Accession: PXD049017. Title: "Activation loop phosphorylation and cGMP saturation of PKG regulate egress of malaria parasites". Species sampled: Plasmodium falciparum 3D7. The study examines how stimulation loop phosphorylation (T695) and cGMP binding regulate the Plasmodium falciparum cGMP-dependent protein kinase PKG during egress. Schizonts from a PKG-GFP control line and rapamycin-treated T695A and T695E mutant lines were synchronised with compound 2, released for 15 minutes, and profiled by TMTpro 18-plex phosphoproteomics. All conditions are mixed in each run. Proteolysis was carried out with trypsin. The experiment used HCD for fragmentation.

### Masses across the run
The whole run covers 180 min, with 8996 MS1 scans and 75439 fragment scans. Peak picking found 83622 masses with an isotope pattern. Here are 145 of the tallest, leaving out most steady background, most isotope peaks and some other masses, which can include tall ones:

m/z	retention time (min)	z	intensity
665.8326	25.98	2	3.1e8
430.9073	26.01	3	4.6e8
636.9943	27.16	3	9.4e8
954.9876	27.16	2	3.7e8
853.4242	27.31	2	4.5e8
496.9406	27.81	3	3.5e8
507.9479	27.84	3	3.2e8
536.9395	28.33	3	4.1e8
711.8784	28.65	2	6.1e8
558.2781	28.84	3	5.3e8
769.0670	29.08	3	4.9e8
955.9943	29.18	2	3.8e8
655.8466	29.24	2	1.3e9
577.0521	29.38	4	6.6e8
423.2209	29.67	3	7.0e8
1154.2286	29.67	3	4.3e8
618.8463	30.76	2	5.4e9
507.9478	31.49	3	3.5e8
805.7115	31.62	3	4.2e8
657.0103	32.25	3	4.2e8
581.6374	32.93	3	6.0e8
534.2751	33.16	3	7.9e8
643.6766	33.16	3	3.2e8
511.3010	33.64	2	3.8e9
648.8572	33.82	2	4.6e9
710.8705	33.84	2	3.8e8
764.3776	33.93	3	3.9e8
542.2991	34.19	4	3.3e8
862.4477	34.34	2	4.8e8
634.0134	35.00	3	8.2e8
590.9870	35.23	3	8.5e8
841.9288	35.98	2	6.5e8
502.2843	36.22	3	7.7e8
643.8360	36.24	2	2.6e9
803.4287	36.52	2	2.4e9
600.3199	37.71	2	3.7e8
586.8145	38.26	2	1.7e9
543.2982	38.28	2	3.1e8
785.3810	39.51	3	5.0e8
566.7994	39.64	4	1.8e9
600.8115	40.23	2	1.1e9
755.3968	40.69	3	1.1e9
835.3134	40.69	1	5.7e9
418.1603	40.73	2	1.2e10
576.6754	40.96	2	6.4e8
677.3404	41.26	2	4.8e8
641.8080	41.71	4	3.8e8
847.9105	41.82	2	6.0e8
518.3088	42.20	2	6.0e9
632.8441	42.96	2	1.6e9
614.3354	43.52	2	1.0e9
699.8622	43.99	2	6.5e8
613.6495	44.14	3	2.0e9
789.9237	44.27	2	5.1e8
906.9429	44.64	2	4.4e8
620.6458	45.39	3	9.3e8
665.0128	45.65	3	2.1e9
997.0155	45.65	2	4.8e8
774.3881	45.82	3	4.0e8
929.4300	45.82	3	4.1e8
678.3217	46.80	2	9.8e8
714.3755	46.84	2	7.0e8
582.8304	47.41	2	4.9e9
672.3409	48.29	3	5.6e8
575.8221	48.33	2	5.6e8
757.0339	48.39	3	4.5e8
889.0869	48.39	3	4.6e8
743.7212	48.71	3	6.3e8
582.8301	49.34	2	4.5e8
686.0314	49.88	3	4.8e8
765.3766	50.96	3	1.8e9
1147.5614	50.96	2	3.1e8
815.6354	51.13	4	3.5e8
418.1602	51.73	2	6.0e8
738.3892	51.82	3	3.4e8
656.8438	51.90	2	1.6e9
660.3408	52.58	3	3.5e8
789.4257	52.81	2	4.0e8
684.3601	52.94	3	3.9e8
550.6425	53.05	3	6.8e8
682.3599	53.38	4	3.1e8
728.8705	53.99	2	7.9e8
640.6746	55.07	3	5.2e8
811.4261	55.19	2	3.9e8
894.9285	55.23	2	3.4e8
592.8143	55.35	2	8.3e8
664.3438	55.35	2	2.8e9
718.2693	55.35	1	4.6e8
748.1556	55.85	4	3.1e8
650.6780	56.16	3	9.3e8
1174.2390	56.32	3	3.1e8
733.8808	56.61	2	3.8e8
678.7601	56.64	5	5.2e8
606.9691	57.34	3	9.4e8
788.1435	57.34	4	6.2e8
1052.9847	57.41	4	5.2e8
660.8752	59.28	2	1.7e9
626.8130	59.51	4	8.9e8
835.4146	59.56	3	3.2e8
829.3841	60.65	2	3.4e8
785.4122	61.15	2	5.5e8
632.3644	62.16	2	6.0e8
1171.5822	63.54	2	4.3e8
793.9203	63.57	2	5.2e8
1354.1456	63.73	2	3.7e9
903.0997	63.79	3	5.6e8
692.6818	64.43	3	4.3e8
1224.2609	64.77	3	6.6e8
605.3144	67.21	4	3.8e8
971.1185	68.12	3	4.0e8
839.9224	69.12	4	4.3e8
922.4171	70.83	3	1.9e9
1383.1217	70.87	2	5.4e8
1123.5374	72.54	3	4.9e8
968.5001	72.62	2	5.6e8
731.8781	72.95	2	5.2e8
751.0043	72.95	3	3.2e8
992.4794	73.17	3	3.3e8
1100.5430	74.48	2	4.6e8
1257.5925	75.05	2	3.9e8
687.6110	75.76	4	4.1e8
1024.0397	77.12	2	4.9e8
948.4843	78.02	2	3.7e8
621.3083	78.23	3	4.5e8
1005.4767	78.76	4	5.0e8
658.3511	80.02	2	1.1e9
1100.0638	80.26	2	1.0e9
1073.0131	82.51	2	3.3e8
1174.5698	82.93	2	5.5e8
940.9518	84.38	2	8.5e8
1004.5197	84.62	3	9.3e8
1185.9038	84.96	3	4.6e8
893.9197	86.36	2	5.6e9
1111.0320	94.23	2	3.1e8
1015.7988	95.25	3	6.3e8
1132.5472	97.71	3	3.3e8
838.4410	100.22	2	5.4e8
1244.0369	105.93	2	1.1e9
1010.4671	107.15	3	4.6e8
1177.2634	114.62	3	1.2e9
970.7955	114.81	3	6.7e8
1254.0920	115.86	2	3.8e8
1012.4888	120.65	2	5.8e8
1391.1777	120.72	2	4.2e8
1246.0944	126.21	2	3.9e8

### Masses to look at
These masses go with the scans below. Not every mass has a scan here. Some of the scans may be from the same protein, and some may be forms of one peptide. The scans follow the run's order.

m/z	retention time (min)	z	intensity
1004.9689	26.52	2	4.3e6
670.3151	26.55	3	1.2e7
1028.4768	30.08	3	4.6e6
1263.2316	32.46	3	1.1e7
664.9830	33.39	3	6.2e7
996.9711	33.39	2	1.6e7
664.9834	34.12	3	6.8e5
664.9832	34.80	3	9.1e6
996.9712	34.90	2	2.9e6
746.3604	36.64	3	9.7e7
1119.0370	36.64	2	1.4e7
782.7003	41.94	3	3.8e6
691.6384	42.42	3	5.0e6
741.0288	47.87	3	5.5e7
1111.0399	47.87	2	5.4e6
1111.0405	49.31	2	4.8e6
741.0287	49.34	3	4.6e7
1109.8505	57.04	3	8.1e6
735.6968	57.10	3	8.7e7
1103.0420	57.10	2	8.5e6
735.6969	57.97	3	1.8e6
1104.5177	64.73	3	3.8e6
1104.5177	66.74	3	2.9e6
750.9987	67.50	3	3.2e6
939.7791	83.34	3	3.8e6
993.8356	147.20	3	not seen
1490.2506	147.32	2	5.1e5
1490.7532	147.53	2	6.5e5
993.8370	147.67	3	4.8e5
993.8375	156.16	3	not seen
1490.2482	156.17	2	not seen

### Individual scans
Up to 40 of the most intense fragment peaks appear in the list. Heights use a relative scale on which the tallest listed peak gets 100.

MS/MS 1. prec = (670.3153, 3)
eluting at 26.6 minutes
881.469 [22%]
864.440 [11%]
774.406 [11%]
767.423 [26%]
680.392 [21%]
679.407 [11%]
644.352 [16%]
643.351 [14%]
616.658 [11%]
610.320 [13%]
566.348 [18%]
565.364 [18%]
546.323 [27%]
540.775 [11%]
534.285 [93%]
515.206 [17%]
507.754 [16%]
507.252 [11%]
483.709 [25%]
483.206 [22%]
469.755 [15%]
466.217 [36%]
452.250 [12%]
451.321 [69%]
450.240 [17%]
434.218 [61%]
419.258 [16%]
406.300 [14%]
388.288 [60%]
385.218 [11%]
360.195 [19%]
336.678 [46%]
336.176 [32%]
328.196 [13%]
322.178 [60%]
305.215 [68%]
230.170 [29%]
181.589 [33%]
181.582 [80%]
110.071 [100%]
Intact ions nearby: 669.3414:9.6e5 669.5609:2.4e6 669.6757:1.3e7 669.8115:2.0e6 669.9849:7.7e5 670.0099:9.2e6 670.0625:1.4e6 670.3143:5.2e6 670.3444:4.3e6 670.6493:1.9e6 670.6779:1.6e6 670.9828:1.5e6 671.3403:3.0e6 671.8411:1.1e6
Top candidate: [TMTpro]-M[Oxidation]GTHS[Phospho]DVNSNDK[TMTpro]
Assignment confidence: high
Labelled peaks:
immonium H 110.071
intact tag 305.215
y1+ 451.321
b1+ 452.250
b6-H3PO4++ 466.217
b6++ 515.206
b3-CH4SO+ 546.323
y2+ 566.348
b3+ 610.320
y3+ 680.392
y4+ 767.423
y5-NH3+ 864.440
y5+ 881.469

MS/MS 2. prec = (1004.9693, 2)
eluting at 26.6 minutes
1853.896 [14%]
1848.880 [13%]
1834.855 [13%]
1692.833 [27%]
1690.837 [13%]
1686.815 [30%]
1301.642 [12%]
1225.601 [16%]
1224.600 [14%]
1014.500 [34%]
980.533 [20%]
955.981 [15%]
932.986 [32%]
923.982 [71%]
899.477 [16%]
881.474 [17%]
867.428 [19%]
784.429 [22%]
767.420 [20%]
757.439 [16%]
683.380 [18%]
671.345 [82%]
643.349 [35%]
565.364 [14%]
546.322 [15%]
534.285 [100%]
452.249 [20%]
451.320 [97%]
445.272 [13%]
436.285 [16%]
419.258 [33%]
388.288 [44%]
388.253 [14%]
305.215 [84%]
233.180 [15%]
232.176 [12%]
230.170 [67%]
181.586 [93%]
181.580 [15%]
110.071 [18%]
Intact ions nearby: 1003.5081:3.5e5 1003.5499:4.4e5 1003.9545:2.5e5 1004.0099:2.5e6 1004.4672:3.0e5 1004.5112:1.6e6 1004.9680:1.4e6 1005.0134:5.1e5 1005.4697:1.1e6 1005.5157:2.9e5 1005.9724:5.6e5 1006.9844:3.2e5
Same neutral mass as scan 1, at another charge and at about the same time. Recurring here: scan 1's b1+, y1+ and y4+.
Top candidate: [TMTpro]-M[Oxidation]GTHS[Phospho]DVNSNDK[TMTpro]
Assignment confidence: fairly high
Other possibilities: [TMTpro]-M[Oxidation]GT[Phospho]HSDVNSNDK[TMTpro] (very low)
The doubt is over which residue is modified.
Labelled peaks, assuming the first:
immonium H 110.071
intact tag 305.215
b2-CH4SO+ 445.272
y1+ 451.320
b1+ 452.249
b3-CH4SO+ 546.322
b4-CH4SO+ 683.380
y4+ 767.420
parent-H3PO4++ 955.981
y6+ 980.533
y9-H3PO4+ 1301.642

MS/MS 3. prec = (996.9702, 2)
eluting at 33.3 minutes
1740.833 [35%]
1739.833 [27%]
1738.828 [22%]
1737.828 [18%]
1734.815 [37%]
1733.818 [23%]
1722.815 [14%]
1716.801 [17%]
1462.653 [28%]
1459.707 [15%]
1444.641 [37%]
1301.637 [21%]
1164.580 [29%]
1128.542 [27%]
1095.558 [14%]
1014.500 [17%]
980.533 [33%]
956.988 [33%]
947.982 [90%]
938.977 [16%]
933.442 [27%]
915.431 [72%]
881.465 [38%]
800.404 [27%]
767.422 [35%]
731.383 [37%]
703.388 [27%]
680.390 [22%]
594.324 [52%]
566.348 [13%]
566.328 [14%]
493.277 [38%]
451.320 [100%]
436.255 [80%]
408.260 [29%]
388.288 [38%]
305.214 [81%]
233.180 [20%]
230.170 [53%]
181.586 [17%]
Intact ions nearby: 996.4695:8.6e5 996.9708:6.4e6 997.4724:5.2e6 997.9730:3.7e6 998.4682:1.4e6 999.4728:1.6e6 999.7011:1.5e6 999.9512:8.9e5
Compared with scan 2, the neutral mass is about 16.00 Da lighter. Recurring here: scan 2's y1+, y4+ and y6+. Shifted by that mass: scan 2's b1+ to 436.255.
Top candidate: [TMTpro]-MGTHS[Phospho]DVNSNDK[TMTpro]
Assignment confidence: high
Labelled peaks:
intact tag 305.214
a1+ 408.260
b1+ 436.255
y1+ 451.320
b2+ 493.277
a3+ 566.328
y2+ 566.348
b3+ 594.324
y3+ 680.390
a4+ 703.388
b4+ 731.383
y4+ 767.422
b5-H3PO4+ 800.404
y5+ 881.465
b6-H3PO4+ 915.431
parent-H3PO4++ 947.982
y6+ 980.533
b7-H3PO4+ 1014.500
y7+ 1095.558
b8-H3PO4+ 1128.542
y8-H3PO4+ 1164.580
y9-H3PO4+ 1301.637
b11-H3PO4+ 1444.641
y11-H3PO4+ 1459.707

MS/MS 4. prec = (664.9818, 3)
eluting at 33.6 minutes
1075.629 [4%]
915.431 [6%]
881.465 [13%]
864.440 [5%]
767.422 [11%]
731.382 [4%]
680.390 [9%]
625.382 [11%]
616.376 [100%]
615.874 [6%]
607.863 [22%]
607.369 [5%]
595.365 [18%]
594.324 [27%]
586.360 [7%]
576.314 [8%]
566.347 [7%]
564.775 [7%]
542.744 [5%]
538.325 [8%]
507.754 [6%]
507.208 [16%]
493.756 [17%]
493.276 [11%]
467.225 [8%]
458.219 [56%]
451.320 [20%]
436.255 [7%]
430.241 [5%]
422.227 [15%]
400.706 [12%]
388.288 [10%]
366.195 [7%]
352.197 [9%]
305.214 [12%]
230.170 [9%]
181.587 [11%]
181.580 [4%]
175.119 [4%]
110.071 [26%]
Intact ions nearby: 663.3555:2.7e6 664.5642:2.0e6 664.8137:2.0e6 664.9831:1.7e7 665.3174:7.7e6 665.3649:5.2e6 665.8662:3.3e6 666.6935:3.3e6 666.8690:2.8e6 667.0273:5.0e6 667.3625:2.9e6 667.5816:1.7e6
The same neutral mass as scan 3, at another charge and at about the same time. Recurring here: scan 3's b2+, b3+, b4+, y1+, y2+, y3+, y4+ and y5+.
Top candidate: [TMTpro]-MGTHS[Phospho]DVNSNDK[TMTpro]
Assignment confidence: high
Labelled peaks:
immonium H 110.071
intact tag 305.214
b4++ 366.195
b5-H3PO4++ 400.706
b1+ 436.255
y1+ 451.320
b6-H3PO4++ 458.219
b2+ 493.276
b6++ 507.208
b7-H3PO4++ 507.754
b8-H3PO4++ 564.775
y2+ 566.347
b3-H2O+ 576.314
b3+ 594.324
y3+ 680.390
b4+ 731.382
y4+ 767.422
y5-NH3+ 864.440
y5+ 881.465
b6-H3PO4+ 915.431

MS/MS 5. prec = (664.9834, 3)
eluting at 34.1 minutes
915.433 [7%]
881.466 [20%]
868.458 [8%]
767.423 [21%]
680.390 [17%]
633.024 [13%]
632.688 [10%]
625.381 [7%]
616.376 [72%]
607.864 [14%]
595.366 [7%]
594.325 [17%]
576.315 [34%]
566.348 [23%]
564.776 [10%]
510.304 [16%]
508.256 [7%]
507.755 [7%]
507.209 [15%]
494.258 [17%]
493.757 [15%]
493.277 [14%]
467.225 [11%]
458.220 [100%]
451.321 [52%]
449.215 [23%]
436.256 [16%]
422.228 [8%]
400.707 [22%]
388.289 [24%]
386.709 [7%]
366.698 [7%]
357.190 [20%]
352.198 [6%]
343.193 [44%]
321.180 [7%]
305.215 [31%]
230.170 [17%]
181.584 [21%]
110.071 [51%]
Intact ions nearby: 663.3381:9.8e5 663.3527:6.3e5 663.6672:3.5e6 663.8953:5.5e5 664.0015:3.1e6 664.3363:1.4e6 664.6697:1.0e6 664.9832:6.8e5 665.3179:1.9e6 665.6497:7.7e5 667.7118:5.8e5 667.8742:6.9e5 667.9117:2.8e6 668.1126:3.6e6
The same neutral mass as scan 3, in a different charge state. Recurring here: scan 3's b1+, b2+, b3+, y1+, y2+, y3+, y4+ and y5+.
Top candidate: [TMTpro]-MGTHS[Phospho]DVNSNDK[TMTpro]
Assignment confidence: medium
Other possibilities: [TMTpro]-MGT[Phospho]HSDVNSNDK[TMTpro] (very low)
The doubt is over which residue is modified.
Labelled peaks, assuming the first:
immonium H 110.071
intact tag 305.215
b4-H2O++ 357.190
b5-H3PO4++ 400.707
b1+ 436.256
y1+ 451.321
b6-H3PO4++ 458.220
b2+ 493.277
b6++ 507.209
b7-H3PO4++ 507.755
b7-H3PO4++ M+1 508.256
b8-H3PO4++ 564.776
y2+ 566.348
b3-H2O+ 576.315
b3+ 594.325
y3+ 680.390
y4+ 767.423
y5+ 881.466
b6-H3PO4+ 915.433

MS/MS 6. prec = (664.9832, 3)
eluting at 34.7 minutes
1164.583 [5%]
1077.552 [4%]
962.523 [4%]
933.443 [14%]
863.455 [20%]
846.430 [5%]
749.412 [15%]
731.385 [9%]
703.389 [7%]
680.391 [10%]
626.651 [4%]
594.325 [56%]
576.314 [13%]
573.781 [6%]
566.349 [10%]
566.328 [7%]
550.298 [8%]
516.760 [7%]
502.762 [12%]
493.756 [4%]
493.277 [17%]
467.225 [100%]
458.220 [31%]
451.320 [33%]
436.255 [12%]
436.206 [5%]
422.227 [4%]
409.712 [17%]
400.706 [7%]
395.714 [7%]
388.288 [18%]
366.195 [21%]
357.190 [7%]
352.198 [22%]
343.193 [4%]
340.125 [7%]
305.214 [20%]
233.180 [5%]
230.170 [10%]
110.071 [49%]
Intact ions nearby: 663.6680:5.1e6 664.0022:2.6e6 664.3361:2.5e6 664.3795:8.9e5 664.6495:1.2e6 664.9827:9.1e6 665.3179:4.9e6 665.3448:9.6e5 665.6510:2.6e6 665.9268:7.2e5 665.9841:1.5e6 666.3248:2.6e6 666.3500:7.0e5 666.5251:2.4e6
The same neutral mass as scan 3, at another charge. A modification may sit on another residue here, which would move the fragments between the two sites. Recurring here: scan 3's b1+, b2+, b3+, b4+, y1+, y2+ and y3+.
Top candidate: [TMTpro]-MGTHSDVNS[Phospho]NDK[TMTpro]
Assignment confidence: high
Labelled peaks:
immonium H 110.071
intact tag 305.214
internal HSD 340.125
b4-H2O++ 357.190
b4++ 366.195
b5-H2O++ 400.706
b5++ 409.712
b1+ 436.255
y1+ 451.320
b6-H2O++ 458.220
b6++ 467.225
b2+ 493.277
b7++ 516.760
a3+ 566.328
y2+ 566.349
b8++ 573.781
b3-H2O+ 576.314
b3+ 594.325
y3+ 680.391
a4+ 703.389
b4+ 731.385
y4-H3PO4+ 749.412
y5-H3PO4+ 863.455
b6+ 933.443
y6-H3PO4+ 962.523
y7-H3PO4+ 1077.552
y8-H3PO4+ 1164.583

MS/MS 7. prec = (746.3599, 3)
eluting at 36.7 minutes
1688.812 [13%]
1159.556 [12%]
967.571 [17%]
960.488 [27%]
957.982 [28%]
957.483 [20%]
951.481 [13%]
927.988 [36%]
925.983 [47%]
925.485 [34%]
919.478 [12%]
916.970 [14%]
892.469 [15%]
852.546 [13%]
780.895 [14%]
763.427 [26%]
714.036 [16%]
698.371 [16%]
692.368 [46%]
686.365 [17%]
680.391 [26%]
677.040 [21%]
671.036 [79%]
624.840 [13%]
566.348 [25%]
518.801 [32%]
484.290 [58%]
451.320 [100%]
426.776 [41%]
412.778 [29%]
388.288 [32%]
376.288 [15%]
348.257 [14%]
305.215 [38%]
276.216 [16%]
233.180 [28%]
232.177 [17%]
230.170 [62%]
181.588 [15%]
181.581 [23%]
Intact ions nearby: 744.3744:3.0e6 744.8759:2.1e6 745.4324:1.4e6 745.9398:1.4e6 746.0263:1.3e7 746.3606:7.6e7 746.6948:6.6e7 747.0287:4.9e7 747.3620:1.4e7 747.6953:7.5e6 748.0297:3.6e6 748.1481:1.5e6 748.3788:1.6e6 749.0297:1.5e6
Top candidate: [TMTpro]-K[TMTpro]DDS[Phospho]M[Oxidation]EM[Oxidation]NDK[TMTpro]
Assignment confidence: high
Labelled peaks:
intact tag 305.215
b2++ 426.776
y1+ 451.320
b3++ 484.290
b4-H3PO4++ 518.801
y2+ 566.348
y3+ 680.391
y4-CH4SO+ 763.427
b2+ 852.546
y5-CH4SO+ 892.469
b3+ 967.571

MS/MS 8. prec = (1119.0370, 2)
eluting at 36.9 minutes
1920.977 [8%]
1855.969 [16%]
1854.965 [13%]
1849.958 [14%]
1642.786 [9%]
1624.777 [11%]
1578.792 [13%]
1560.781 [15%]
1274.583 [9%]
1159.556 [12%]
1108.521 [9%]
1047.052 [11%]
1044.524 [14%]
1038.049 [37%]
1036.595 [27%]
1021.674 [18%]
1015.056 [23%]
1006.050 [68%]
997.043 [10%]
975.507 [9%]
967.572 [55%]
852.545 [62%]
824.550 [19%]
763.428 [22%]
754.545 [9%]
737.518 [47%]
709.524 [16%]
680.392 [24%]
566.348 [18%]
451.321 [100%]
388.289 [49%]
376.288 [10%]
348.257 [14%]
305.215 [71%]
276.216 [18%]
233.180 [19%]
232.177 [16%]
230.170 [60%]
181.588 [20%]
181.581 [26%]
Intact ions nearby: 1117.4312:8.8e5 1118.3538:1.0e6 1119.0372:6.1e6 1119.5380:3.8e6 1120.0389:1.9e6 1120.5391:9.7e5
The same neutral mass as scan 7, at another charge and at about the same time. Recurring here: scan 7's b2+, b3+, y1+, y2+ and y3+.
Top candidate: [TMTpro]-K[TMTpro]DDS[Phospho]M[Oxidation]EM[Oxidation]NDK[TMTpro]
Assignment confidence: high
Labelled peaks:
intact tag 305.215
y1+ 451.321
y2+ 566.348
y3+ 680.392
a1+ 709.524
b1+ 737.518
y4-CH4SO+ 763.428
a2+ 824.550
b2+ 852.545
b3+ 967.572
b4-H3PO4+ 1036.595

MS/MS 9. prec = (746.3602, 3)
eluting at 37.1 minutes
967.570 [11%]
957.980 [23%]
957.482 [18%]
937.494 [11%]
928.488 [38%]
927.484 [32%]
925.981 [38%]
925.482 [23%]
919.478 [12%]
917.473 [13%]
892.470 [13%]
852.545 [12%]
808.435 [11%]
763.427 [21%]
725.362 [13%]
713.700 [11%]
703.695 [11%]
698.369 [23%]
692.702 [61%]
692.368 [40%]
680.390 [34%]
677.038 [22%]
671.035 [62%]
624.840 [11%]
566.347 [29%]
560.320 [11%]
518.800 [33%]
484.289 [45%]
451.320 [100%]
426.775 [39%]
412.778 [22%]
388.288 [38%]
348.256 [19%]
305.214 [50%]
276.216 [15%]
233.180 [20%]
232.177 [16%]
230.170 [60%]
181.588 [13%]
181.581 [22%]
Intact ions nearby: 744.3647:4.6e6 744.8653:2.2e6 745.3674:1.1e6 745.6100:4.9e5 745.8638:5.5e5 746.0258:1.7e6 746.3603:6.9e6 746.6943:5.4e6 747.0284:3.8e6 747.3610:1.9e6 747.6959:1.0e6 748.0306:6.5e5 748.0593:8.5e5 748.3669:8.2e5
Same neutral mass as scan 8, in a different charge state and at about the same time. Shared peaks include scan 8's b2+, b3+, y1+, y2+ and y3+.
Top candidate: [TMTpro]-K[TMTpro]DDS[Phospho]M[Oxidation]EM[Oxidation]NDK[TMTpro]
Assignment confidence: high
Labelled peaks:
intact tag 305.214
b2++ 426.775
y1+ 451.320
b3++ 484.289
b4-H3PO4++ 518.800
y2+ 566.347
y3+ 680.390
parent-H3PO4+++ 713.700
y4-CH4SO+ 763.427
b2+ 852.545
y5-CH4SO+ 892.470
b3+ 967.570

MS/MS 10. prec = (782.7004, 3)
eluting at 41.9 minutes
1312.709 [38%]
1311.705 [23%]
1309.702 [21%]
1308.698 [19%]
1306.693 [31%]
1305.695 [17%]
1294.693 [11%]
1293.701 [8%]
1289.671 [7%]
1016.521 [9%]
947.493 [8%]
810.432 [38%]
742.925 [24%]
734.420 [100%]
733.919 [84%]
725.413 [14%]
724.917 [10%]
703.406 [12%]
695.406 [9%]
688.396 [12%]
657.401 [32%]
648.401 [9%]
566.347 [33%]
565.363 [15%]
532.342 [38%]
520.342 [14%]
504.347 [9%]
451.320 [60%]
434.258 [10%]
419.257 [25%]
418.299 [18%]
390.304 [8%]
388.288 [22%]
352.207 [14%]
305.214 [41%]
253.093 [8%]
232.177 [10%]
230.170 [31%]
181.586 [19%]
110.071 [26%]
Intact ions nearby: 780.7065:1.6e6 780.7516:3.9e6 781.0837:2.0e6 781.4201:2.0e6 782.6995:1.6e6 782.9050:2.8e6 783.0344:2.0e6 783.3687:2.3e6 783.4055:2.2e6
Top candidate: [TMTpro]-LNSS[Phospho]VEDGNDNNHDK[TMTpro]
Assignment confidence: low
Other possibilities: [TMTpro]-LNS[Phospho]SVEDGNDNNHDK[TMTpro] (very low)
The doubt is over which residue is modified.
Labelled peaks, assuming the first:
immonium H 110.071
intact tag 305.214
y3++ 352.207
a1+ 390.304
b1+ 418.299
y1+ 451.320
a2+ 504.347
b2+ 532.342
y2+ 566.347
b4-H3PO4+ 688.396
y3+ 703.406

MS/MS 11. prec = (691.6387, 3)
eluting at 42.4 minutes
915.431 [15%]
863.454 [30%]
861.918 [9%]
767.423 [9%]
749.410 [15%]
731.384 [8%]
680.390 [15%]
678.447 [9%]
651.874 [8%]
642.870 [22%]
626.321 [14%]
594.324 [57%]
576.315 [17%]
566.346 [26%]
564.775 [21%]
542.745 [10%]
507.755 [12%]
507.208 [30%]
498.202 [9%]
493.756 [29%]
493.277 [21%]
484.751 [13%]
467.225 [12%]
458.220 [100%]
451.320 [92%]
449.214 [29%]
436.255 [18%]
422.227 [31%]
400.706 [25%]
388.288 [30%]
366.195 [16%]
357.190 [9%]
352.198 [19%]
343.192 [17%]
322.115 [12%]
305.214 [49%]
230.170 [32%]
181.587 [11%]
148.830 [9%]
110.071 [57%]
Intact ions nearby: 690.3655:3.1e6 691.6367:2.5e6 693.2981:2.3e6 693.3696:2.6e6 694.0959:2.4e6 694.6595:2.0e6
Against scan 6, the neutral mass is about 79.97 Da heavier. The peaks in common include that scan's b1+, b2+, b3+, b4+, b4++, y1+, y2+ and y3+. Shifted by that mass, divided by the ion's charge: scan 6's b6++ to 507.208.
Top candidate: [TMTpro]-MGTHS[Phospho]DVNS[Phospho]NDK[TMTpro]
Assignment confidence: high
Labelled peaks:
immonium H 110.071
intact tag 305.214
b4-H2O++ 357.190
b4++ 366.195
b5-H3PO4++ 400.706
b1+ 436.255
y1+ 451.320
b6-H3PO4++ 458.220
b2+ 493.277
b6-H2O++ 498.202
b6++ 507.208
b7-H3PO4++ 507.755
b8-H3PO4++ 564.775
y2+ 566.346
b3-H2O+ 576.315
b3+ 594.324
y3+ 680.390
b4+ 731.384
y4-H3PO4+ 749.410
y5-H3PO4+ 863.454
b6-H3PO4+ 915.431

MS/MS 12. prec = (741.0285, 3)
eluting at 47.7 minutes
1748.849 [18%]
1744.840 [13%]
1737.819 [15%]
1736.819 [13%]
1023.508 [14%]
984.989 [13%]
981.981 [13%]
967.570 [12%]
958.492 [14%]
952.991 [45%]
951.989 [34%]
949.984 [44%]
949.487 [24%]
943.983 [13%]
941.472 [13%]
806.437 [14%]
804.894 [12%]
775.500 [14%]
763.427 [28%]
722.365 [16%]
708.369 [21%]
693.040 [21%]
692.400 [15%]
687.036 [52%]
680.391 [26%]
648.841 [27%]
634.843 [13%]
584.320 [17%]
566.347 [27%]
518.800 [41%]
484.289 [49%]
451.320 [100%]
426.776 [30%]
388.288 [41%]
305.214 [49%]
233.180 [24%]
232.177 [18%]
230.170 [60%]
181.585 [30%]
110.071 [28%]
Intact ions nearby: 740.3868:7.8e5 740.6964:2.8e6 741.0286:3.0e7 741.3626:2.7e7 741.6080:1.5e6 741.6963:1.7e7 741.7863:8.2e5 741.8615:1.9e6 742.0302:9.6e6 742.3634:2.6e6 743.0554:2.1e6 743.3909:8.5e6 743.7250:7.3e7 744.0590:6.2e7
Relative to scan 7, the neutral mass is about 15.99 Da lighter. Shared peaks include scan 7's b2++, b3+, b3++, y1+, y2+ and y3+.
Top candidate: [TMTpro]-K[TMTpro]DDS[Phospho]MEM[Oxidation]NDK[TMTpro]
Assignment confidence: high
Labelled peaks:
intact tag 305.214
b2++ 426.776
y1+ 451.320
b3++ 484.289
b4-H3PO4++ 518.800
y2+ 566.347
b5-H3PO4++ 584.320
b6-H3PO4++ 648.841
y3+ 680.391
parent-H3PO4+++ 708.369
b7-H3PO4++ 722.365
y4-CH4SO+ 763.427
b3+ 967.570
y6-CH4SO+ 1023.508

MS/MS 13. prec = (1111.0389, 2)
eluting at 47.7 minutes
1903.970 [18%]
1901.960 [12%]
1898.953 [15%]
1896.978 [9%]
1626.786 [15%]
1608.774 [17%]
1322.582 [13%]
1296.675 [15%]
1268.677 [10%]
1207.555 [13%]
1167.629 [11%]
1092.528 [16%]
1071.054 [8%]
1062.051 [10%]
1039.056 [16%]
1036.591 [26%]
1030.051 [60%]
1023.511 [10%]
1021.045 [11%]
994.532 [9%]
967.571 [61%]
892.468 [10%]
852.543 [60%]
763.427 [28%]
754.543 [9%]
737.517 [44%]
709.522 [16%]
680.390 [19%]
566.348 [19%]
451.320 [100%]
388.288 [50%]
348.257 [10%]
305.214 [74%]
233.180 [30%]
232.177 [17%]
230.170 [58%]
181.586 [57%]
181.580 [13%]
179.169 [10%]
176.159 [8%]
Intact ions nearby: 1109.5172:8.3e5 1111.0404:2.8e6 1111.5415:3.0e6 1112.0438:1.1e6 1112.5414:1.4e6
Same neutral mass as scan 12, at another charge and at about the same time. The peaks in common include that scan's b3+, y1+, y2+ and y3+.
Top candidate: [TMTpro]-K[TMTpro]DDS[Phospho]MEM[Oxidation]NDK[TMTpro]
Assignment confidence: high
Labelled peaks:
intact tag 305.214
y1+ 451.320
y2+ 566.348
y3+ 680.390
a1+ 709.522
b1+ 737.517
y4-CH4SO+ 763.427
b2+ 852.543
y5-CH4SO+ 892.468
b3+ 967.571
y6-CH4SO+ 1023.511
b4-H3PO4+ 1036.591
parent-H3PO4++ 1062.051
b5-H3PO4+ 1167.629
b6-H3PO4+ 1296.675

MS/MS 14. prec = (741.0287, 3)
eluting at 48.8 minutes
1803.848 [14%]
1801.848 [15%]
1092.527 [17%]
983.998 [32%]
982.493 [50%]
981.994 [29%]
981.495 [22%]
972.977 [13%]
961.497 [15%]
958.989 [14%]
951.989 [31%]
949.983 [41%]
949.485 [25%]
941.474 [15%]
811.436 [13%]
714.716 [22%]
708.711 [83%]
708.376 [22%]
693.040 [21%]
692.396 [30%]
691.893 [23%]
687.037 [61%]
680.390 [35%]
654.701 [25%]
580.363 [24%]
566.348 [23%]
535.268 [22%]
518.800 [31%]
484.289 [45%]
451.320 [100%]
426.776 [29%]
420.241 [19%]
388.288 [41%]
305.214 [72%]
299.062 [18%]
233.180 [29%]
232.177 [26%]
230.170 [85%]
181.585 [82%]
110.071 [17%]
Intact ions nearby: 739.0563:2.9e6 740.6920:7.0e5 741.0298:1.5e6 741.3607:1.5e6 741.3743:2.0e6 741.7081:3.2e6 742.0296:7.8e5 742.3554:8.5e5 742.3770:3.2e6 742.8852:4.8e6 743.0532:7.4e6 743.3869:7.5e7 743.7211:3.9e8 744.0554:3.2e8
The same precursor as scan 12. A modification may sit on another residue here, which would move the fragments between the two sites. Shared peaks include scan 12's b2++, b3++, y1+, y2+ and y3+.
Top candidate: [TMTpro]-K[TMTpro]DDS[Phospho]M[Oxidation]EMNDK[TMTpro]
Assignment confidence: fairly high
Other possibilities: [TMTpro]-K[TMTpro]DDS[Phospho]MEM[Oxidation]NDK[TMTpro] (very low)
The doubt is over which residue is modified.
Labelled peaks, assuming the first:
intact tag 305.214
b2++ 426.776
y1+ 451.320
b3++ 484.289
b4-H3PO4++ 518.800
y2+ 566.348
y3+ 680.390
parent-H3PO4+++ 708.376
y4+ 811.436

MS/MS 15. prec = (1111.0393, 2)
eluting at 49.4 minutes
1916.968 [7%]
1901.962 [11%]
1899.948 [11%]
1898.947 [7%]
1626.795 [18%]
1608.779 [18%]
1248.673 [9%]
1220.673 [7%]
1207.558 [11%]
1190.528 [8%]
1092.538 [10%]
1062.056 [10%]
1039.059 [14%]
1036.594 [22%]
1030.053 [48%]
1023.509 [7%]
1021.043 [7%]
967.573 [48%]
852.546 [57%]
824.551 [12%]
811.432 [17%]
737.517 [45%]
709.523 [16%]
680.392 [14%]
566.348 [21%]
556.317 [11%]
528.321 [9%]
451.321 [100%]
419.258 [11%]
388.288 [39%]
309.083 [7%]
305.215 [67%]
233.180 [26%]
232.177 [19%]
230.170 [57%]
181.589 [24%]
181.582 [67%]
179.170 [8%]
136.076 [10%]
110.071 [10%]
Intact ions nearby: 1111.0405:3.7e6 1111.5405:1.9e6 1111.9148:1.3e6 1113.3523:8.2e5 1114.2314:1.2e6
Same neutral mass as scan 14, at another charge. Shared peaks include scan 14's y1+, y2+, y3+ and y4+.
Top candidate: [TMTpro]-K[TMTpro]DDS[Phospho]M[Oxidation]EMNDK[TMTpro]
Assignment confidence: high
Labelled peaks:
intact tag 305.215
y1+ 451.321
y2+ 566.348
y3+ 680.392
a1+ 709.523
b1+ 737.517
y4+ 811.432
a2+ 824.551
b2+ 852.546
b3+ 967.573
y6-CH4SO+ 1023.509
b4-H3PO4+ 1036.594
parent-H3PO4++ 1062.056

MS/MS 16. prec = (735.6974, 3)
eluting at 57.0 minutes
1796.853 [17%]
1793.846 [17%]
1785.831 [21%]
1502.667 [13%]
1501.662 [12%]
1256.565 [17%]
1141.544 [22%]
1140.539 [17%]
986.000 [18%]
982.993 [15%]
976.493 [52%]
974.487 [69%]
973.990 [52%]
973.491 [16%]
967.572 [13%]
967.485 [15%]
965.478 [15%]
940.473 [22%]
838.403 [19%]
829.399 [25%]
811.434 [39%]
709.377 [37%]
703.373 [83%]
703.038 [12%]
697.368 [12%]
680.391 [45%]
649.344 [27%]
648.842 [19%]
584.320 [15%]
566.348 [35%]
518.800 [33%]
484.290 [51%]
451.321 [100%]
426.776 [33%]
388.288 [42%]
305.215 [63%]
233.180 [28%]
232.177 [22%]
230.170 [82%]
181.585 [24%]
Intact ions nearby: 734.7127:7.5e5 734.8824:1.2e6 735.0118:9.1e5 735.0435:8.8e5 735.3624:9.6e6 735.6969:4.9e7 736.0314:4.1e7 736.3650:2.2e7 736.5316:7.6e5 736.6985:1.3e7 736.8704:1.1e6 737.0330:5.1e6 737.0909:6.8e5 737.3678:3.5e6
Against scan 13, this peptide measures about 15.99 Da lighter. The peaks in common include that scan's b3+, y1+, y2+ and y3+.
Top candidate: [TMTpro]-K[TMTpro]DDS[Phospho]MEMNDK[TMTpro]
Assignment confidence: high
Labelled peaks:
intact tag 305.215
b2++ 426.776
y1+ 451.321
b3++ 484.290
b4-H3PO4++ 518.800
y2+ 566.348
b5-H3PO4++ 584.320
b6-H3PO4++ 648.842
b6-H3PO4++ M+1 649.344
y3+ 680.391
parent-H3PO4+++ 703.038
y4+ 811.434
y5+ 940.473
b3+ 967.572
y7-H3PO4+ 1140.539
y7-H3PO4+ M+1 1141.544

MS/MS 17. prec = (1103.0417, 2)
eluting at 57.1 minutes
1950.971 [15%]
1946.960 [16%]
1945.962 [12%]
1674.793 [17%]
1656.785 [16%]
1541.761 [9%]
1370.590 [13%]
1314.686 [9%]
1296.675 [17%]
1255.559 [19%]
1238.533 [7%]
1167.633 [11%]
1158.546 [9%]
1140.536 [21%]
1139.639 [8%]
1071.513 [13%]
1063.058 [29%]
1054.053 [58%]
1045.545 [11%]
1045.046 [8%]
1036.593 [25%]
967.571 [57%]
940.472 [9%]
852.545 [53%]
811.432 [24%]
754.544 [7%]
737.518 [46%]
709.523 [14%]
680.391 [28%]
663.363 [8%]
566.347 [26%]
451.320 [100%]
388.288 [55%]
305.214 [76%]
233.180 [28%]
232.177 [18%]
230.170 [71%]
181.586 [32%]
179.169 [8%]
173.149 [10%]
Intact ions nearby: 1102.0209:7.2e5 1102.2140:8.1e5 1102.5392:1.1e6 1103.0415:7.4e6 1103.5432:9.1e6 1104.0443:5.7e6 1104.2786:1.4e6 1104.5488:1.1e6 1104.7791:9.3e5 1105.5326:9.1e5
Same neutral mass as scan 16, at another charge and at about the same time. The peaks in common include that scan's b3+, y1+, y2+, y3+, y4+ and y5+.
Top candidate: [TMTpro]-K[TMTpro]DDS[Phospho]MEMNDK[TMTpro]
Assignment confidence: high
Labelled peaks:
intact tag 305.214
y1+ 451.320
y2+ 566.347
y3-NH3+ 663.363
y3+ 680.391
a1+ 709.523
b1+ 737.518
y4+ 811.432
b2+ 852.545
y5+ 940.472
b3+ 967.571
b4-H3PO4+ 1036.593
parent-H3PO4++ 1054.053
y6+ 1071.513
y7-H3PO4+ 1140.536
b5-H3PO4+ 1167.633
y8-H3PO4+ 1255.559
b6-H3PO4+ 1296.675
y9-H3PO4+ 1370.590
b8-H3PO4+ 1541.761
b9-H3PO4+ 1656.785

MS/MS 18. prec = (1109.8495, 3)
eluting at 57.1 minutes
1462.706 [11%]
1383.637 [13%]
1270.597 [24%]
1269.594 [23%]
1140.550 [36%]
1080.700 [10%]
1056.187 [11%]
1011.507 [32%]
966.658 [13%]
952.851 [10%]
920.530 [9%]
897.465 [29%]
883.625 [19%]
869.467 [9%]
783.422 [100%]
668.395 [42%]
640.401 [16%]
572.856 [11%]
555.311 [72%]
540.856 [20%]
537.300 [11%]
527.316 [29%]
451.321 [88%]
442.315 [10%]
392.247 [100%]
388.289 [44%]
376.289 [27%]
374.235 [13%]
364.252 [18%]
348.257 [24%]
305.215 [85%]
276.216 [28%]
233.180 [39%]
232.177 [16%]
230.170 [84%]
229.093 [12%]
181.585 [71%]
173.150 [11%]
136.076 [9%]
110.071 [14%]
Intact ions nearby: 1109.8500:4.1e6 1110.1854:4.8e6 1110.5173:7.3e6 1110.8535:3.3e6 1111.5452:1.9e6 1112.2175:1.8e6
Top candidate: [TMTpro]-SYLDNNEENS[Phospho]EQM[Oxidation]NDNM[Oxidation]K[TMTpro]K[TMTpro]
Assignment confidence: high
Labelled peaks:
immonium Y 136.076
internal NN 229.093
intact tag 305.215
a1+ 364.252
b1+ 392.247
y2++ 442.315
y1+ 451.321
a2+ 527.316
b2-H2O+ 537.300
y4-CH4SO++ 540.856
b2+ 555.311
y4++ 572.856
a3+ 640.401
b3+ 668.395
b4+ 783.422
a5+ 869.467
y2+ 883.625
b5+ 897.465
y3-CH4SO+ 966.658
b6+ 1011.507
y4-CH4SO+ 1080.700
b7+ 1140.550
b8+ 1269.594
b8+ M+1 1270.597
b9+ 1383.637

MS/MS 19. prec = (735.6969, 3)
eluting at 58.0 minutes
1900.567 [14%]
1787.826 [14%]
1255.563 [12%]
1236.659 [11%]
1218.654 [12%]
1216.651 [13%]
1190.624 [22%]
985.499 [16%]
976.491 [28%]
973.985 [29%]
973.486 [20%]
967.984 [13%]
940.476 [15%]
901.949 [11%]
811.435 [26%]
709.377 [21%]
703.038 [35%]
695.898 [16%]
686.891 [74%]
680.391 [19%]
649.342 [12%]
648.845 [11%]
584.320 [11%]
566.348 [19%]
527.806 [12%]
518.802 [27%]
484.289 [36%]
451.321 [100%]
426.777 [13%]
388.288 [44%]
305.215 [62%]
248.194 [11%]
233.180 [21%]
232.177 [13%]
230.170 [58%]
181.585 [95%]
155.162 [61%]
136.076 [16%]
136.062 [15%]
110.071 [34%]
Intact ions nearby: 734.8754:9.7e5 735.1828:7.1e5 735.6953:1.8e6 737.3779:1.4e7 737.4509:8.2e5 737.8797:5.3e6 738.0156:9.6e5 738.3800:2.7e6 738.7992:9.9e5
The same neutral mass as scan 17, at another charge. Recurring here: that scan's y1+, y2+, y3+, y4+ and y5+.
Top candidate: [TMTpro]-K[TMTpro]DDS[Phospho]MEMNDK[TMTpro]
Assignment confidence: high
Labelled peaks:
intact tag 305.215
b2++ 426.777
y1+ 451.321
b3++ 484.289
b4-H3PO4++ 518.802
y2+ 566.348
b5-H3PO4++ 584.320
b6-H3PO4++ 648.845
b6-H3PO4++ M+1 649.342
y3+ 680.391
parent-H3PO4+++ 703.038
y4+ 811.435
y5+ 940.476
y8-H3PO4+ 1255.563

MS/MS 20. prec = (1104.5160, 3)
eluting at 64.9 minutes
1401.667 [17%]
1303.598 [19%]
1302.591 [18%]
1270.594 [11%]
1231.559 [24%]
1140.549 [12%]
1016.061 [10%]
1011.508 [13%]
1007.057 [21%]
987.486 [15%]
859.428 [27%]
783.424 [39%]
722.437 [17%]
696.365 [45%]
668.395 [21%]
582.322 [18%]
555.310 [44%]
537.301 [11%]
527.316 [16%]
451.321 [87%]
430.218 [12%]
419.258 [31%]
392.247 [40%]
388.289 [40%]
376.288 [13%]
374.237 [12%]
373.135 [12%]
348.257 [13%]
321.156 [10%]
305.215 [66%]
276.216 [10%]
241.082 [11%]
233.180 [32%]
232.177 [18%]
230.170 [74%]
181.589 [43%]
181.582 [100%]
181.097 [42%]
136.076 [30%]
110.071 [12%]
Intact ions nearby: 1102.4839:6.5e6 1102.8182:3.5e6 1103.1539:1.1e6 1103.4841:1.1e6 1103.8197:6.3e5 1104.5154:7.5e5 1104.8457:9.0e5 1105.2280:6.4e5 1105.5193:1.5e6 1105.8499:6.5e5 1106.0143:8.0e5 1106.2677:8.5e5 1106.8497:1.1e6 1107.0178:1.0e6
Relative to scan 18, the neutral mass is about 16.00 Da lighter. The peaks in common include scan 18's b1+, b2+, b3+, b4+, b6+, b7+ and y1+.
Top candidate: [TMTpro]-SYLDNNEENS[Phospho]EQM[Oxidation]NDNMK[TMTpro]K[TMTpro]
Assignment confidence: low
Other possibilities: [TMTpro]-SYLDNNEENS[Phospho]EQMNDNM[Oxidation]K[TMTpro]K[TMTpro] (very low)
The doubt is over which residue is modified.
Labelled peaks, assuming the first:
immonium Y 136.076
intact tag 305.215
internal NEE 373.135
b1+ 392.247
y1+ 451.321
a2+ 527.316
b2-H2O+ 537.301
b2+ 555.310
b3+ 668.395
b4+ 783.424
b6+ 1011.508
b7+ 1140.549

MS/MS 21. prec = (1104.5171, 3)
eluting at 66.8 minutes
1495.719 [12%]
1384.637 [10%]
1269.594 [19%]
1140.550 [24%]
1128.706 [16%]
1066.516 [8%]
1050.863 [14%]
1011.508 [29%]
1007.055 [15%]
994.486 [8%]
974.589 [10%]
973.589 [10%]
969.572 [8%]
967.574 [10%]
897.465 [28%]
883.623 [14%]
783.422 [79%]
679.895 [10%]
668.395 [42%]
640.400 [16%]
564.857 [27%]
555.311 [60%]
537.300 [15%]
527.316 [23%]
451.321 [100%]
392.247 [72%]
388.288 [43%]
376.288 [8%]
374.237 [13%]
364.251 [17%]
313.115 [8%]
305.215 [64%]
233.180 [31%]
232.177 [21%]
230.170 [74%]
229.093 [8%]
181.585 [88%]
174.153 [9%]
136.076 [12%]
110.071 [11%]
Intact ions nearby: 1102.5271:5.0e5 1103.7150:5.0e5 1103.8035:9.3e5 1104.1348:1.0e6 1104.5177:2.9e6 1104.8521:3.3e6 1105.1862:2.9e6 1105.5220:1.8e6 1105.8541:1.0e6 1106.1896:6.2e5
Compared with scan 18, this peptide measures about 16.00 Da lighter. Shared peaks include that scan's b3+, b4+, b5+, b6+, b7+, b8+, y1+ and y2+. Moved by the same mass, divided by the ion's charge: that scan's y4++ to 564.857.
Top candidate: [TMTpro]-SYLDNNEENS[Phospho]EQM[Oxidation]NDNMK[TMTpro]K[TMTpro]
Assignment confidence: high
Labelled peaks:
immonium Y 136.076
internal NN 229.093
intact tag 305.215
a1+ 364.251
b1+ 392.247
y1+ 451.321
a2+ 527.316
b2-H2O+ 537.300
b2+ 555.311
y4++ 564.857
a3+ 640.400
b3+ 668.395
b4+ 783.422
y2+ 883.623
b5+ 897.465
b6-NH3+ 994.486
b6+ 1011.508
y4+ 1128.706
b7+ 1140.550
b8+ 1269.594

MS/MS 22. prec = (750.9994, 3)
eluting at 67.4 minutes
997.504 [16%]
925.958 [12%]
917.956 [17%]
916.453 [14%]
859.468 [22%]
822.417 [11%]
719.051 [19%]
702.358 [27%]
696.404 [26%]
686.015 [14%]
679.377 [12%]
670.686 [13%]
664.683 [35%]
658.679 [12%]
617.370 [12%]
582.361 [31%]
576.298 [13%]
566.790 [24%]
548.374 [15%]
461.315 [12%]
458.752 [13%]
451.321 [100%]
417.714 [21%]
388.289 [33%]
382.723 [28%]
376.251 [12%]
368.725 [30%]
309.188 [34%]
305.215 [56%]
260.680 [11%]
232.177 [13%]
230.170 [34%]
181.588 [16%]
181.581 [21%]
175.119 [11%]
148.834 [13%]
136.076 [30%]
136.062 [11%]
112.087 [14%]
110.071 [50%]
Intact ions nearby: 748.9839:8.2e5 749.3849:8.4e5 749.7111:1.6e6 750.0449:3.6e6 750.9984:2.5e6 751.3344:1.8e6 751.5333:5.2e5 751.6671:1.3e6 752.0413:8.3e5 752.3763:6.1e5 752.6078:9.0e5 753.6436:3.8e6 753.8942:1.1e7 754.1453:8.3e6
Top candidate: [TMTpro]-RSS[Phospho]FM[Oxidation]S[Phospho]TDYNMK[TMTpro]
Assignment confidence: low
Other possibilities: [TMTpro]-RSS[Phospho]FM[Oxidation]ST[Phospho]DYNMK[TMTpro] (very low); [TMTpro]-RS[Phospho]SFM[Oxidation]S[Phospho]TDYNMK[TMTpro] (very low); [TMTpro]-RS[Phospho]SFM[Oxidation]ST[Phospho]DYNMK[TMTpro] (very low)
The doubt is over which residue is modified.
Labelled peaks, assuming the first:
immonium R-NH3 112.087
immonium Y 136.076
intact tag 305.215
b3-H3PO4++ 309.188
b4-H3PO4++ 382.723
y1+ 451.321
b1+ 461.315
y2+ 582.361
b3-H3PO4+ 617.370
y3-NH3+ 679.377
y3+ 696.404
y4+ 859.468

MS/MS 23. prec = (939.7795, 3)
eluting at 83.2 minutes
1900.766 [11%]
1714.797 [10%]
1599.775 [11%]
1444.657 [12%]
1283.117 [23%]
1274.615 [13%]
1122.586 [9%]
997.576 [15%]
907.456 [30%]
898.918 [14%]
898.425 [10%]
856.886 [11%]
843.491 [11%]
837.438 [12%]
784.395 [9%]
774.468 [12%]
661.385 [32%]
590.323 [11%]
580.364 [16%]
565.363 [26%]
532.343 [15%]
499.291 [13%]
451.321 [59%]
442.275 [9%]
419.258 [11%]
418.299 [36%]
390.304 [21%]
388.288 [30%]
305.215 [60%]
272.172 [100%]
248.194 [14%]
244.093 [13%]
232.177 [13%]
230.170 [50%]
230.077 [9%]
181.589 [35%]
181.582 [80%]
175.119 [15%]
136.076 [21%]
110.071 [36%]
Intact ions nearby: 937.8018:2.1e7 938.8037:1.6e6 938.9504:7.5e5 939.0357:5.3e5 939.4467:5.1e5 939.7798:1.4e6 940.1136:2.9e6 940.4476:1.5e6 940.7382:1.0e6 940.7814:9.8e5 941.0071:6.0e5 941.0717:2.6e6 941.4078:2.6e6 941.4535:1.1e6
Top candidate: [TMTpro]-LNEIS[Phospho]YDNNEEDEFRNK[TMTpro]
Assignment confidence: fairly high
Other possibilities: [TMTpro]-LNEISY[Phospho]DNNEEDEFRNK[TMTpro] (very low)
The doubt is over which residue is modified.
Labelled peaks, assuming the first:
immonium Y 136.076
intact tag 305.215
a1+ 390.304
b1+ 418.299
y1+ 451.321
y5++ 499.291
b2+ 532.343
y2+ 565.363
b3+ 661.385
b4+ 774.468
b5-H3PO4+ 843.491
y5+ 997.576

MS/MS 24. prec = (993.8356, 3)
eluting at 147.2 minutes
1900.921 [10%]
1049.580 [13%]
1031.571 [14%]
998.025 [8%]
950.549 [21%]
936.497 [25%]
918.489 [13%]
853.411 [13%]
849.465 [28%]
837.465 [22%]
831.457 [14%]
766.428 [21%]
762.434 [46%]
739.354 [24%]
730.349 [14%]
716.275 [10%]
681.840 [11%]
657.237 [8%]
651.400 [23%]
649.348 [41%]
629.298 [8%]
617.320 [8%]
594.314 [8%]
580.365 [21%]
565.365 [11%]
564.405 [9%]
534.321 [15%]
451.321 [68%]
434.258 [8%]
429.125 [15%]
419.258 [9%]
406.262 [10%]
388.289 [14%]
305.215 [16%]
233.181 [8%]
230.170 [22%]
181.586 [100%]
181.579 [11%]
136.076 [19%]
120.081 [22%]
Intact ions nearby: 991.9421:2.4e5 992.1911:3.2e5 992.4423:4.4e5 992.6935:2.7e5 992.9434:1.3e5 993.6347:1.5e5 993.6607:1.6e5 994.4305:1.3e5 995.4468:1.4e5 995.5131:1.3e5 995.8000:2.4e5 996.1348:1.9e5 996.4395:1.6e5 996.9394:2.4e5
Top candidate: [TMTpro]-TQDISSIS[Phospho]DEDIDIILADAEK[TMTpro]
Assignment confidence: high
Labelled peaks:
intact tag 305.215
b1+ 406.262
y1+ 451.321
b2+ 534.321
y2+ 580.365
b3+ 649.348
y3+ 651.400
b4+ 762.434
y4+ 766.428
b5-H2O+ 831.457
y5+ 837.465
b5+ 849.465
b6-H2O+ 918.489
b6+ 936.497
y6+ 950.549
b7-H2O+ 1031.571
b7+ 1049.580

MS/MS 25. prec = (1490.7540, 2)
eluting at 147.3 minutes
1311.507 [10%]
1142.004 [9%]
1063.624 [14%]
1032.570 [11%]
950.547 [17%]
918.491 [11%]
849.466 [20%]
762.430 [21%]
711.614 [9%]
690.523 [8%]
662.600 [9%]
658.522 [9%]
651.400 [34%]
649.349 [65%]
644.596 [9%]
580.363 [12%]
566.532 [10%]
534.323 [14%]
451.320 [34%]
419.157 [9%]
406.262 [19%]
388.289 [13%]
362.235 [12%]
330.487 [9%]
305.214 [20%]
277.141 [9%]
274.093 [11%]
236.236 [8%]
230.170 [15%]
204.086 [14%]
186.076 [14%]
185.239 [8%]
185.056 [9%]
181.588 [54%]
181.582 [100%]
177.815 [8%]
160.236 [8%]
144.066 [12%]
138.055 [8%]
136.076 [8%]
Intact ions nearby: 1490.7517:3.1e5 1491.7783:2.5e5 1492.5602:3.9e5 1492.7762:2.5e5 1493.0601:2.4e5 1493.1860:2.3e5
Top candidate: [TMTpro]-TQDISS[Phospho]ISDEDIDIILADAEK[TMTpro] picked at isotope +1
Assignment confidence: medium
Other possibilities: [TMTpro]-TQDISSIS[Phospho]DEDIDIILADAEK[TMTpro] picked at isotope +1 (very low)
The doubt is over which residue is modified.
Labelled peaks, assuming the first:
intact tag 305.214
b1+ 406.262
y1+ 451.320
b2+ 534.323
y2+ 580.363
b3+ 649.349
y3+ 651.400
b4+ 762.430
b5+ 849.466
b6-H3PO4+ 918.491
y6+ 950.547
y7+ 1063.624

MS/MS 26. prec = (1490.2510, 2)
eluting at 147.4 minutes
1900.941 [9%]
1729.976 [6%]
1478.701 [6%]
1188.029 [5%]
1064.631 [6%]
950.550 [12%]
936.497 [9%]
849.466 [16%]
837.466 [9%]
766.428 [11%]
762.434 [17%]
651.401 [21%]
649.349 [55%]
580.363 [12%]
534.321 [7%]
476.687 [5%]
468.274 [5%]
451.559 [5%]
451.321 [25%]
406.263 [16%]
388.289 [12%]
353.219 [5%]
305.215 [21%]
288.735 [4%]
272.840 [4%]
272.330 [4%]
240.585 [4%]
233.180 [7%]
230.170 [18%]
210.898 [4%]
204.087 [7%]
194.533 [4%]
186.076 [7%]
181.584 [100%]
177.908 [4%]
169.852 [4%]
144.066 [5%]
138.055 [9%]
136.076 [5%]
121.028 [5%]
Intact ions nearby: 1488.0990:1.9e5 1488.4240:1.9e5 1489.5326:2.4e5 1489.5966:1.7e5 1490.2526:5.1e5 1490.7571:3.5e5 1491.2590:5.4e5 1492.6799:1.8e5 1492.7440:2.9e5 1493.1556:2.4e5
The same neutral mass as scan 24, in a different charge state and at about the same time. Shared peaks include that scan's b5+, b6+, y1+, y2+, y3+, y4+, y5+ and y6+.
Top candidate: [TMTpro]-TQDISSIS[Phospho]DEDIDIILADAEK[TMTpro]
Assignment confidence: fairly high
Other possibilities: [TMTpro]-TQDISS[Phospho]ISDEDIDIILADAEK[TMTpro] (very low)
The doubt is over which residue is modified.
Labelled peaks, assuming the first:
intact tag 305.215
b1+ 406.263
y1+ 451.321
b2+ 534.321
y2+ 580.363
b3+ 649.349
y3+ 651.401
b4+ 762.434
y4+ 766.428
y5+ 837.466
b5+ 849.466
b6+ 936.497
y6+ 950.550

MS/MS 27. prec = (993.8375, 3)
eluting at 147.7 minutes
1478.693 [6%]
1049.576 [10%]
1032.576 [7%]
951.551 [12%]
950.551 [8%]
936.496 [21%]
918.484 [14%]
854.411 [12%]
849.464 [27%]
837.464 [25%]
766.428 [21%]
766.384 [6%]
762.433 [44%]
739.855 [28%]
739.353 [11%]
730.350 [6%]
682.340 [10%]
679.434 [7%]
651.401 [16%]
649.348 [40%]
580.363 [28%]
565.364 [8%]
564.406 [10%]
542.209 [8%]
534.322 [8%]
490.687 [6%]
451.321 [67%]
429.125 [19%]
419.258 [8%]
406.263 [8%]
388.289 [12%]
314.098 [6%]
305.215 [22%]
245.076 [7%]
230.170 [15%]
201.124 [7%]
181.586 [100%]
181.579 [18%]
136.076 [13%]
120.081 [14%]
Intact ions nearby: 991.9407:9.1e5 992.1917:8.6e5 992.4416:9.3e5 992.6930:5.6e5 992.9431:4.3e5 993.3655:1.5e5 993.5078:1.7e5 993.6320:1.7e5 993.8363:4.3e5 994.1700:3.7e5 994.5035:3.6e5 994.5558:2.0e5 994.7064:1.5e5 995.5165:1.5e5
The same neutral mass as scan 26, at another charge and at about the same time. The peaks in common include scan 26's b5+, b6+, y1+, y2+, y3+, y4+, y5+ and y6+.
Top candidate: [TMTpro]-TQDISSIS[Phospho]DEDIDIILADAEK[TMTpro]
Assignment confidence: high
Labelled peaks:
internal IS 201.124
internal DE 245.076
intact tag 305.215
b1+ 406.263
y1+ 451.321
b2+ 534.322
y2+ 580.363
b3+ 649.348
y3+ 651.401
b4+ 762.433
y4+ 766.428
y5+ 837.464
b5+ 849.464
b6-H2O+ 918.484
b6+ 936.496
y6+ 950.551
b7+ 1049.576

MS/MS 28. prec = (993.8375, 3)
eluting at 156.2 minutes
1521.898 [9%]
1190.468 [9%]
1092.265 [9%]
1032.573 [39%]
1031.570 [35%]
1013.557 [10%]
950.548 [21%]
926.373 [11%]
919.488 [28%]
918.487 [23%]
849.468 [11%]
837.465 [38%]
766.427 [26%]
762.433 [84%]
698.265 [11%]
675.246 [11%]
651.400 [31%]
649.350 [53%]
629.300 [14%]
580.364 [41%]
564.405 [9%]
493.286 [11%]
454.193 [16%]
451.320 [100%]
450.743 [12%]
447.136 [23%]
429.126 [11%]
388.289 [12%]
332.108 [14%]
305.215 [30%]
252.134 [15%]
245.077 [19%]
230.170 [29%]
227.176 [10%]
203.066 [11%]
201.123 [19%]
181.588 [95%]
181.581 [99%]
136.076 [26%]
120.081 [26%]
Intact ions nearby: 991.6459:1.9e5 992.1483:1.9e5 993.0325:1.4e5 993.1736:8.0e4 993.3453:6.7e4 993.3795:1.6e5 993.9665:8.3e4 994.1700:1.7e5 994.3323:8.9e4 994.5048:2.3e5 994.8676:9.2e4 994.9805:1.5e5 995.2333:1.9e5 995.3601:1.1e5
The same precursor as scan 27, but 8 min later. A modification may sit on another residue here, which would move the fragments between the two sites. Recurring here: that scan's b4+, b5+, y1+, y2+, y3+, y4+, y5+ and y6+.
Top candidate: [TMTpro]-TQDISS[Phospho]ISDEDIDIILADAEK[TMTpro]
Assignment confidence: fairly high
Other possibilities: [TMTpro]-TQDISSIS[Phospho]DEDIDIILADAEK[TMTpro] (very low)
The doubt is over which residue is modified.
Labelled peaks, assuming the first:
internal IS 201.123
internal SD 203.066
internal II 227.176
internal DE 245.077
intact tag 305.215
internal SDE 332.108
internal SDED 447.136
y1+ 451.320
y2+ 580.364
b3+ 649.350
y3+ 651.400
b4+ 762.433
y4+ 766.427
y5+ 837.465
b5+ 849.468
b6-H3PO4+ 918.487
y6+ 950.548
b7-H3PO4+ 1031.570
b7-H3PO4+ M+1 1032.573

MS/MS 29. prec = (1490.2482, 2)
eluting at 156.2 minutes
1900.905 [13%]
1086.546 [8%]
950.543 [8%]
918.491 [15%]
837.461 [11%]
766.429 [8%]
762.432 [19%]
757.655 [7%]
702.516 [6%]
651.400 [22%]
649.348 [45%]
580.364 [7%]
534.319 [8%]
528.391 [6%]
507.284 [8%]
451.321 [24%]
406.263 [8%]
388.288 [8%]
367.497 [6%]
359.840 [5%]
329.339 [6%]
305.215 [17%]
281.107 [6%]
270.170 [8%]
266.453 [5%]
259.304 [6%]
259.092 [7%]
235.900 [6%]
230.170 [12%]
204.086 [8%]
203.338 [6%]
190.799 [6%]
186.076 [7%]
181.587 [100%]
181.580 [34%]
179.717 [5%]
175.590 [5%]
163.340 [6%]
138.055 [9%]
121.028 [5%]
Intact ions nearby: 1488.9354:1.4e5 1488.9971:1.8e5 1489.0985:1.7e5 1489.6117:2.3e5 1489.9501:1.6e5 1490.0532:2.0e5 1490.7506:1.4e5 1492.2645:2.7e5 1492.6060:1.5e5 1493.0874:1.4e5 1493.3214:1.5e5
Top candidate: [TMTpro]-TQDISS[Phospho]ISDEDIDIILADAEK[TMTpro]
Assignment confidence: low
Other possibilities: [TMTpro]-TQDIS[Phospho]SISDEDIDIILADAEK[TMTpro] (very low); [TMTpro]-TQDISSIS[Phospho]DEDIDIILADAEK[TMTpro] (very low)
The doubt is over which residue is modified.
Labelled peaks, assuming the first:
intact tag 305.215
b1+ 406.263
y1+ 451.321
b2+ 534.319
y2+ 580.364
b3+ 649.348
y3+ 651.400
b4+ 762.432
y4+ 766.429
y5+ 837.461
b6-H3PO4+ 918.491
y6+ 950.543

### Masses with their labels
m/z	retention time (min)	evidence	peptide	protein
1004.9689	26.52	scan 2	[TMTpro]-M[Oxidation]GTHS[Phospho]DVNSNDK[TMTpro] (site uncertain)	Chromatin remodeling protein (Q8IIW0)
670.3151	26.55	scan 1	[TMTpro]-M[Oxidation]GTHS[Phospho]DVNSNDK[TMTpro]	Chromatin remodeling protein (Q8IIW0)
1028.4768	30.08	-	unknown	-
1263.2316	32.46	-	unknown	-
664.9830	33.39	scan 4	[TMTpro]-MGTHS[Phospho]DVNSNDK[TMTpro]	Chromatin remodeling protein (Q8IIW0)
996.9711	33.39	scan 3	[TMTpro]-MGTHS[Phospho]DVNSNDK[TMTpro]	Chromatin remodeling protein (Q8IIW0)
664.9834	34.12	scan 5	[TMTpro]-MGTHS[Phospho]DVNSNDK[TMTpro] (site uncertain)	Chromatin remodeling protein (Q8IIW0)
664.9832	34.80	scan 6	[TMTpro]-MGTHSDVNS[Phospho]NDK[TMTpro]	Chromatin remodeling protein (Q8IIW0)
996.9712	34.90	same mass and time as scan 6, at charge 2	[TMTpro]-MGTHSDVNS[Phospho]NDK[TMTpro]	Chromatin remodeling protein (Q8IIW0)
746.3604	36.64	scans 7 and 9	[TMTpro]-K[TMTpro]DDS[Phospho]M[Oxidation]EM[Oxidation]NDK[TMTpro]	Chromatin remodeling protein (Q8IIW0)
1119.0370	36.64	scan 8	[TMTpro]-K[TMTpro]DDS[Phospho]M[Oxidation]EM[Oxidation]NDK[TMTpro]	Chromatin remodeling protein (Q8IIW0)
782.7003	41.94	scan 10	[TMTpro]-LNSS[Phospho]VEDGNDNNHDK[TMTpro] (site uncertain)	Chromatin remodeling protein (Q8IIW0)
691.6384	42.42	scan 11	[TMTpro]-MGTHS[Phospho]DVNS[Phospho]NDK[TMTpro]	Chromatin remodeling protein (Q8IIW0)
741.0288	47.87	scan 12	[TMTpro]-K[TMTpro]DDS[Phospho]MEM[Oxidation]NDK[TMTpro]	Chromatin remodeling protein (Q8IIW0)
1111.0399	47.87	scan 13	[TMTpro]-K[TMTpro]DDS[Phospho]MEM[Oxidation]NDK[TMTpro]	Chromatin remodeling protein (Q8IIW0)
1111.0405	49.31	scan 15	[TMTpro]-K[TMTpro]DDS[Phospho]M[Oxidation]EMNDK[TMTpro]	Chromatin remodeling protein (Q8IIW0)
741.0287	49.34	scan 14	[TMTpro]-K[TMTpro]DDS[Phospho]M[Oxidation]EMNDK[TMTpro] (site uncertain)	Chromatin remodeling protein (Q8IIW0)
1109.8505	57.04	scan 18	[TMTpro]-SYLDNNEENS[Phospho]EQM[Oxidation]NDNM[Oxidation]K[TMTpro]K[TMTpro]	Chromatin remodeling protein (Q8IIW0)
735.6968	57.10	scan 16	[TMTpro]-K[TMTpro]DDS[Phospho]MEMNDK[TMTpro]	Chromatin remodeling protein (Q8IIW0)
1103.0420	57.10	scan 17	[TMTpro]-K[TMTpro]DDS[Phospho]MEMNDK[TMTpro]	Chromatin remodeling protein (Q8IIW0)
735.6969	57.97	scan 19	[TMTpro]-K[TMTpro]DDS[Phospho]MEMNDK[TMTpro]	Chromatin remodeling protein (Q8IIW0)
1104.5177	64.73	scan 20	[TMTpro]-SYLDNNEENS[Phospho]EQM[Oxidation]NDNMK[TMTpro]K[TMTpro] (site uncertain)	Chromatin remodeling protein (Q8IIW0)
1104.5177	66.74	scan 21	[TMTpro]-SYLDNNEENS[Phospho]EQM[Oxidation]NDNMK[TMTpro]K[TMTpro]	Chromatin remodeling protein (Q8IIW0)
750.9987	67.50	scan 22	[TMTpro]-RSS[Phospho]FM[Oxidation]S[Phospho]TDYNMK[TMTpro] (site uncertain)	Chromatin remodeling protein (Q8IIW0)
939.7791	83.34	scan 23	[TMTpro]-LNEIS[Phospho]YDNNEEDEFRNK[TMTpro] (site uncertain)	Chromatin remodeling protein (Q8IIW0)
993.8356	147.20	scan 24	[TMTpro]-TQDISSIS[Phospho]DEDIDIILADAEK[TMTpro]	Chromatin remodeling protein (Q8IIW0)
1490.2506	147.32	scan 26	[TMTpro]-TQDISSIS[Phospho]DEDIDIILADAEK[TMTpro] (site uncertain)	Chromatin remodeling protein (Q8IIW0)
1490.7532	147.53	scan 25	[TMTpro]-TQDISS[Phospho]ISDEDIDIILADAEK[TMTpro] picked at isotope +1 (site uncertain)	Chromatin remodeling protein (Q8IIW0)
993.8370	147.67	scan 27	[TMTpro]-TQDISSIS[Phospho]DEDIDIILADAEK[TMTpro]	Chromatin remodeling protein (Q8IIW0)
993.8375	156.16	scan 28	[TMTpro]-TQDISS[Phospho]ISDEDIDIILADAEK[TMTpro] (site uncertain)	Chromatin remodeling protein (Q8IIW0)
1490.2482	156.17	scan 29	[TMTpro]-TQDISS[Phospho]ISDEDIDIILADAEK[TMTpro] (site uncertain)	Chromatin remodeling protein (Q8IIW0)

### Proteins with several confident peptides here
- Scans 1, 2, 3, 4, 5, 6, 7, 8, 9, 10, 11, 12, 13, 14, 15, 16, 17, 18, 19, 20, 21, 22, 23, 24, 25, 26, 27, 28 and 29: 7 peptides of Chromatin remodeling protein (PF3D7_1104200, Q8IIW0). These scans cover residues 89-103, 123-141, 144-170, 807-827, 1051-1062 and 1066-1077 of its 1426 residues.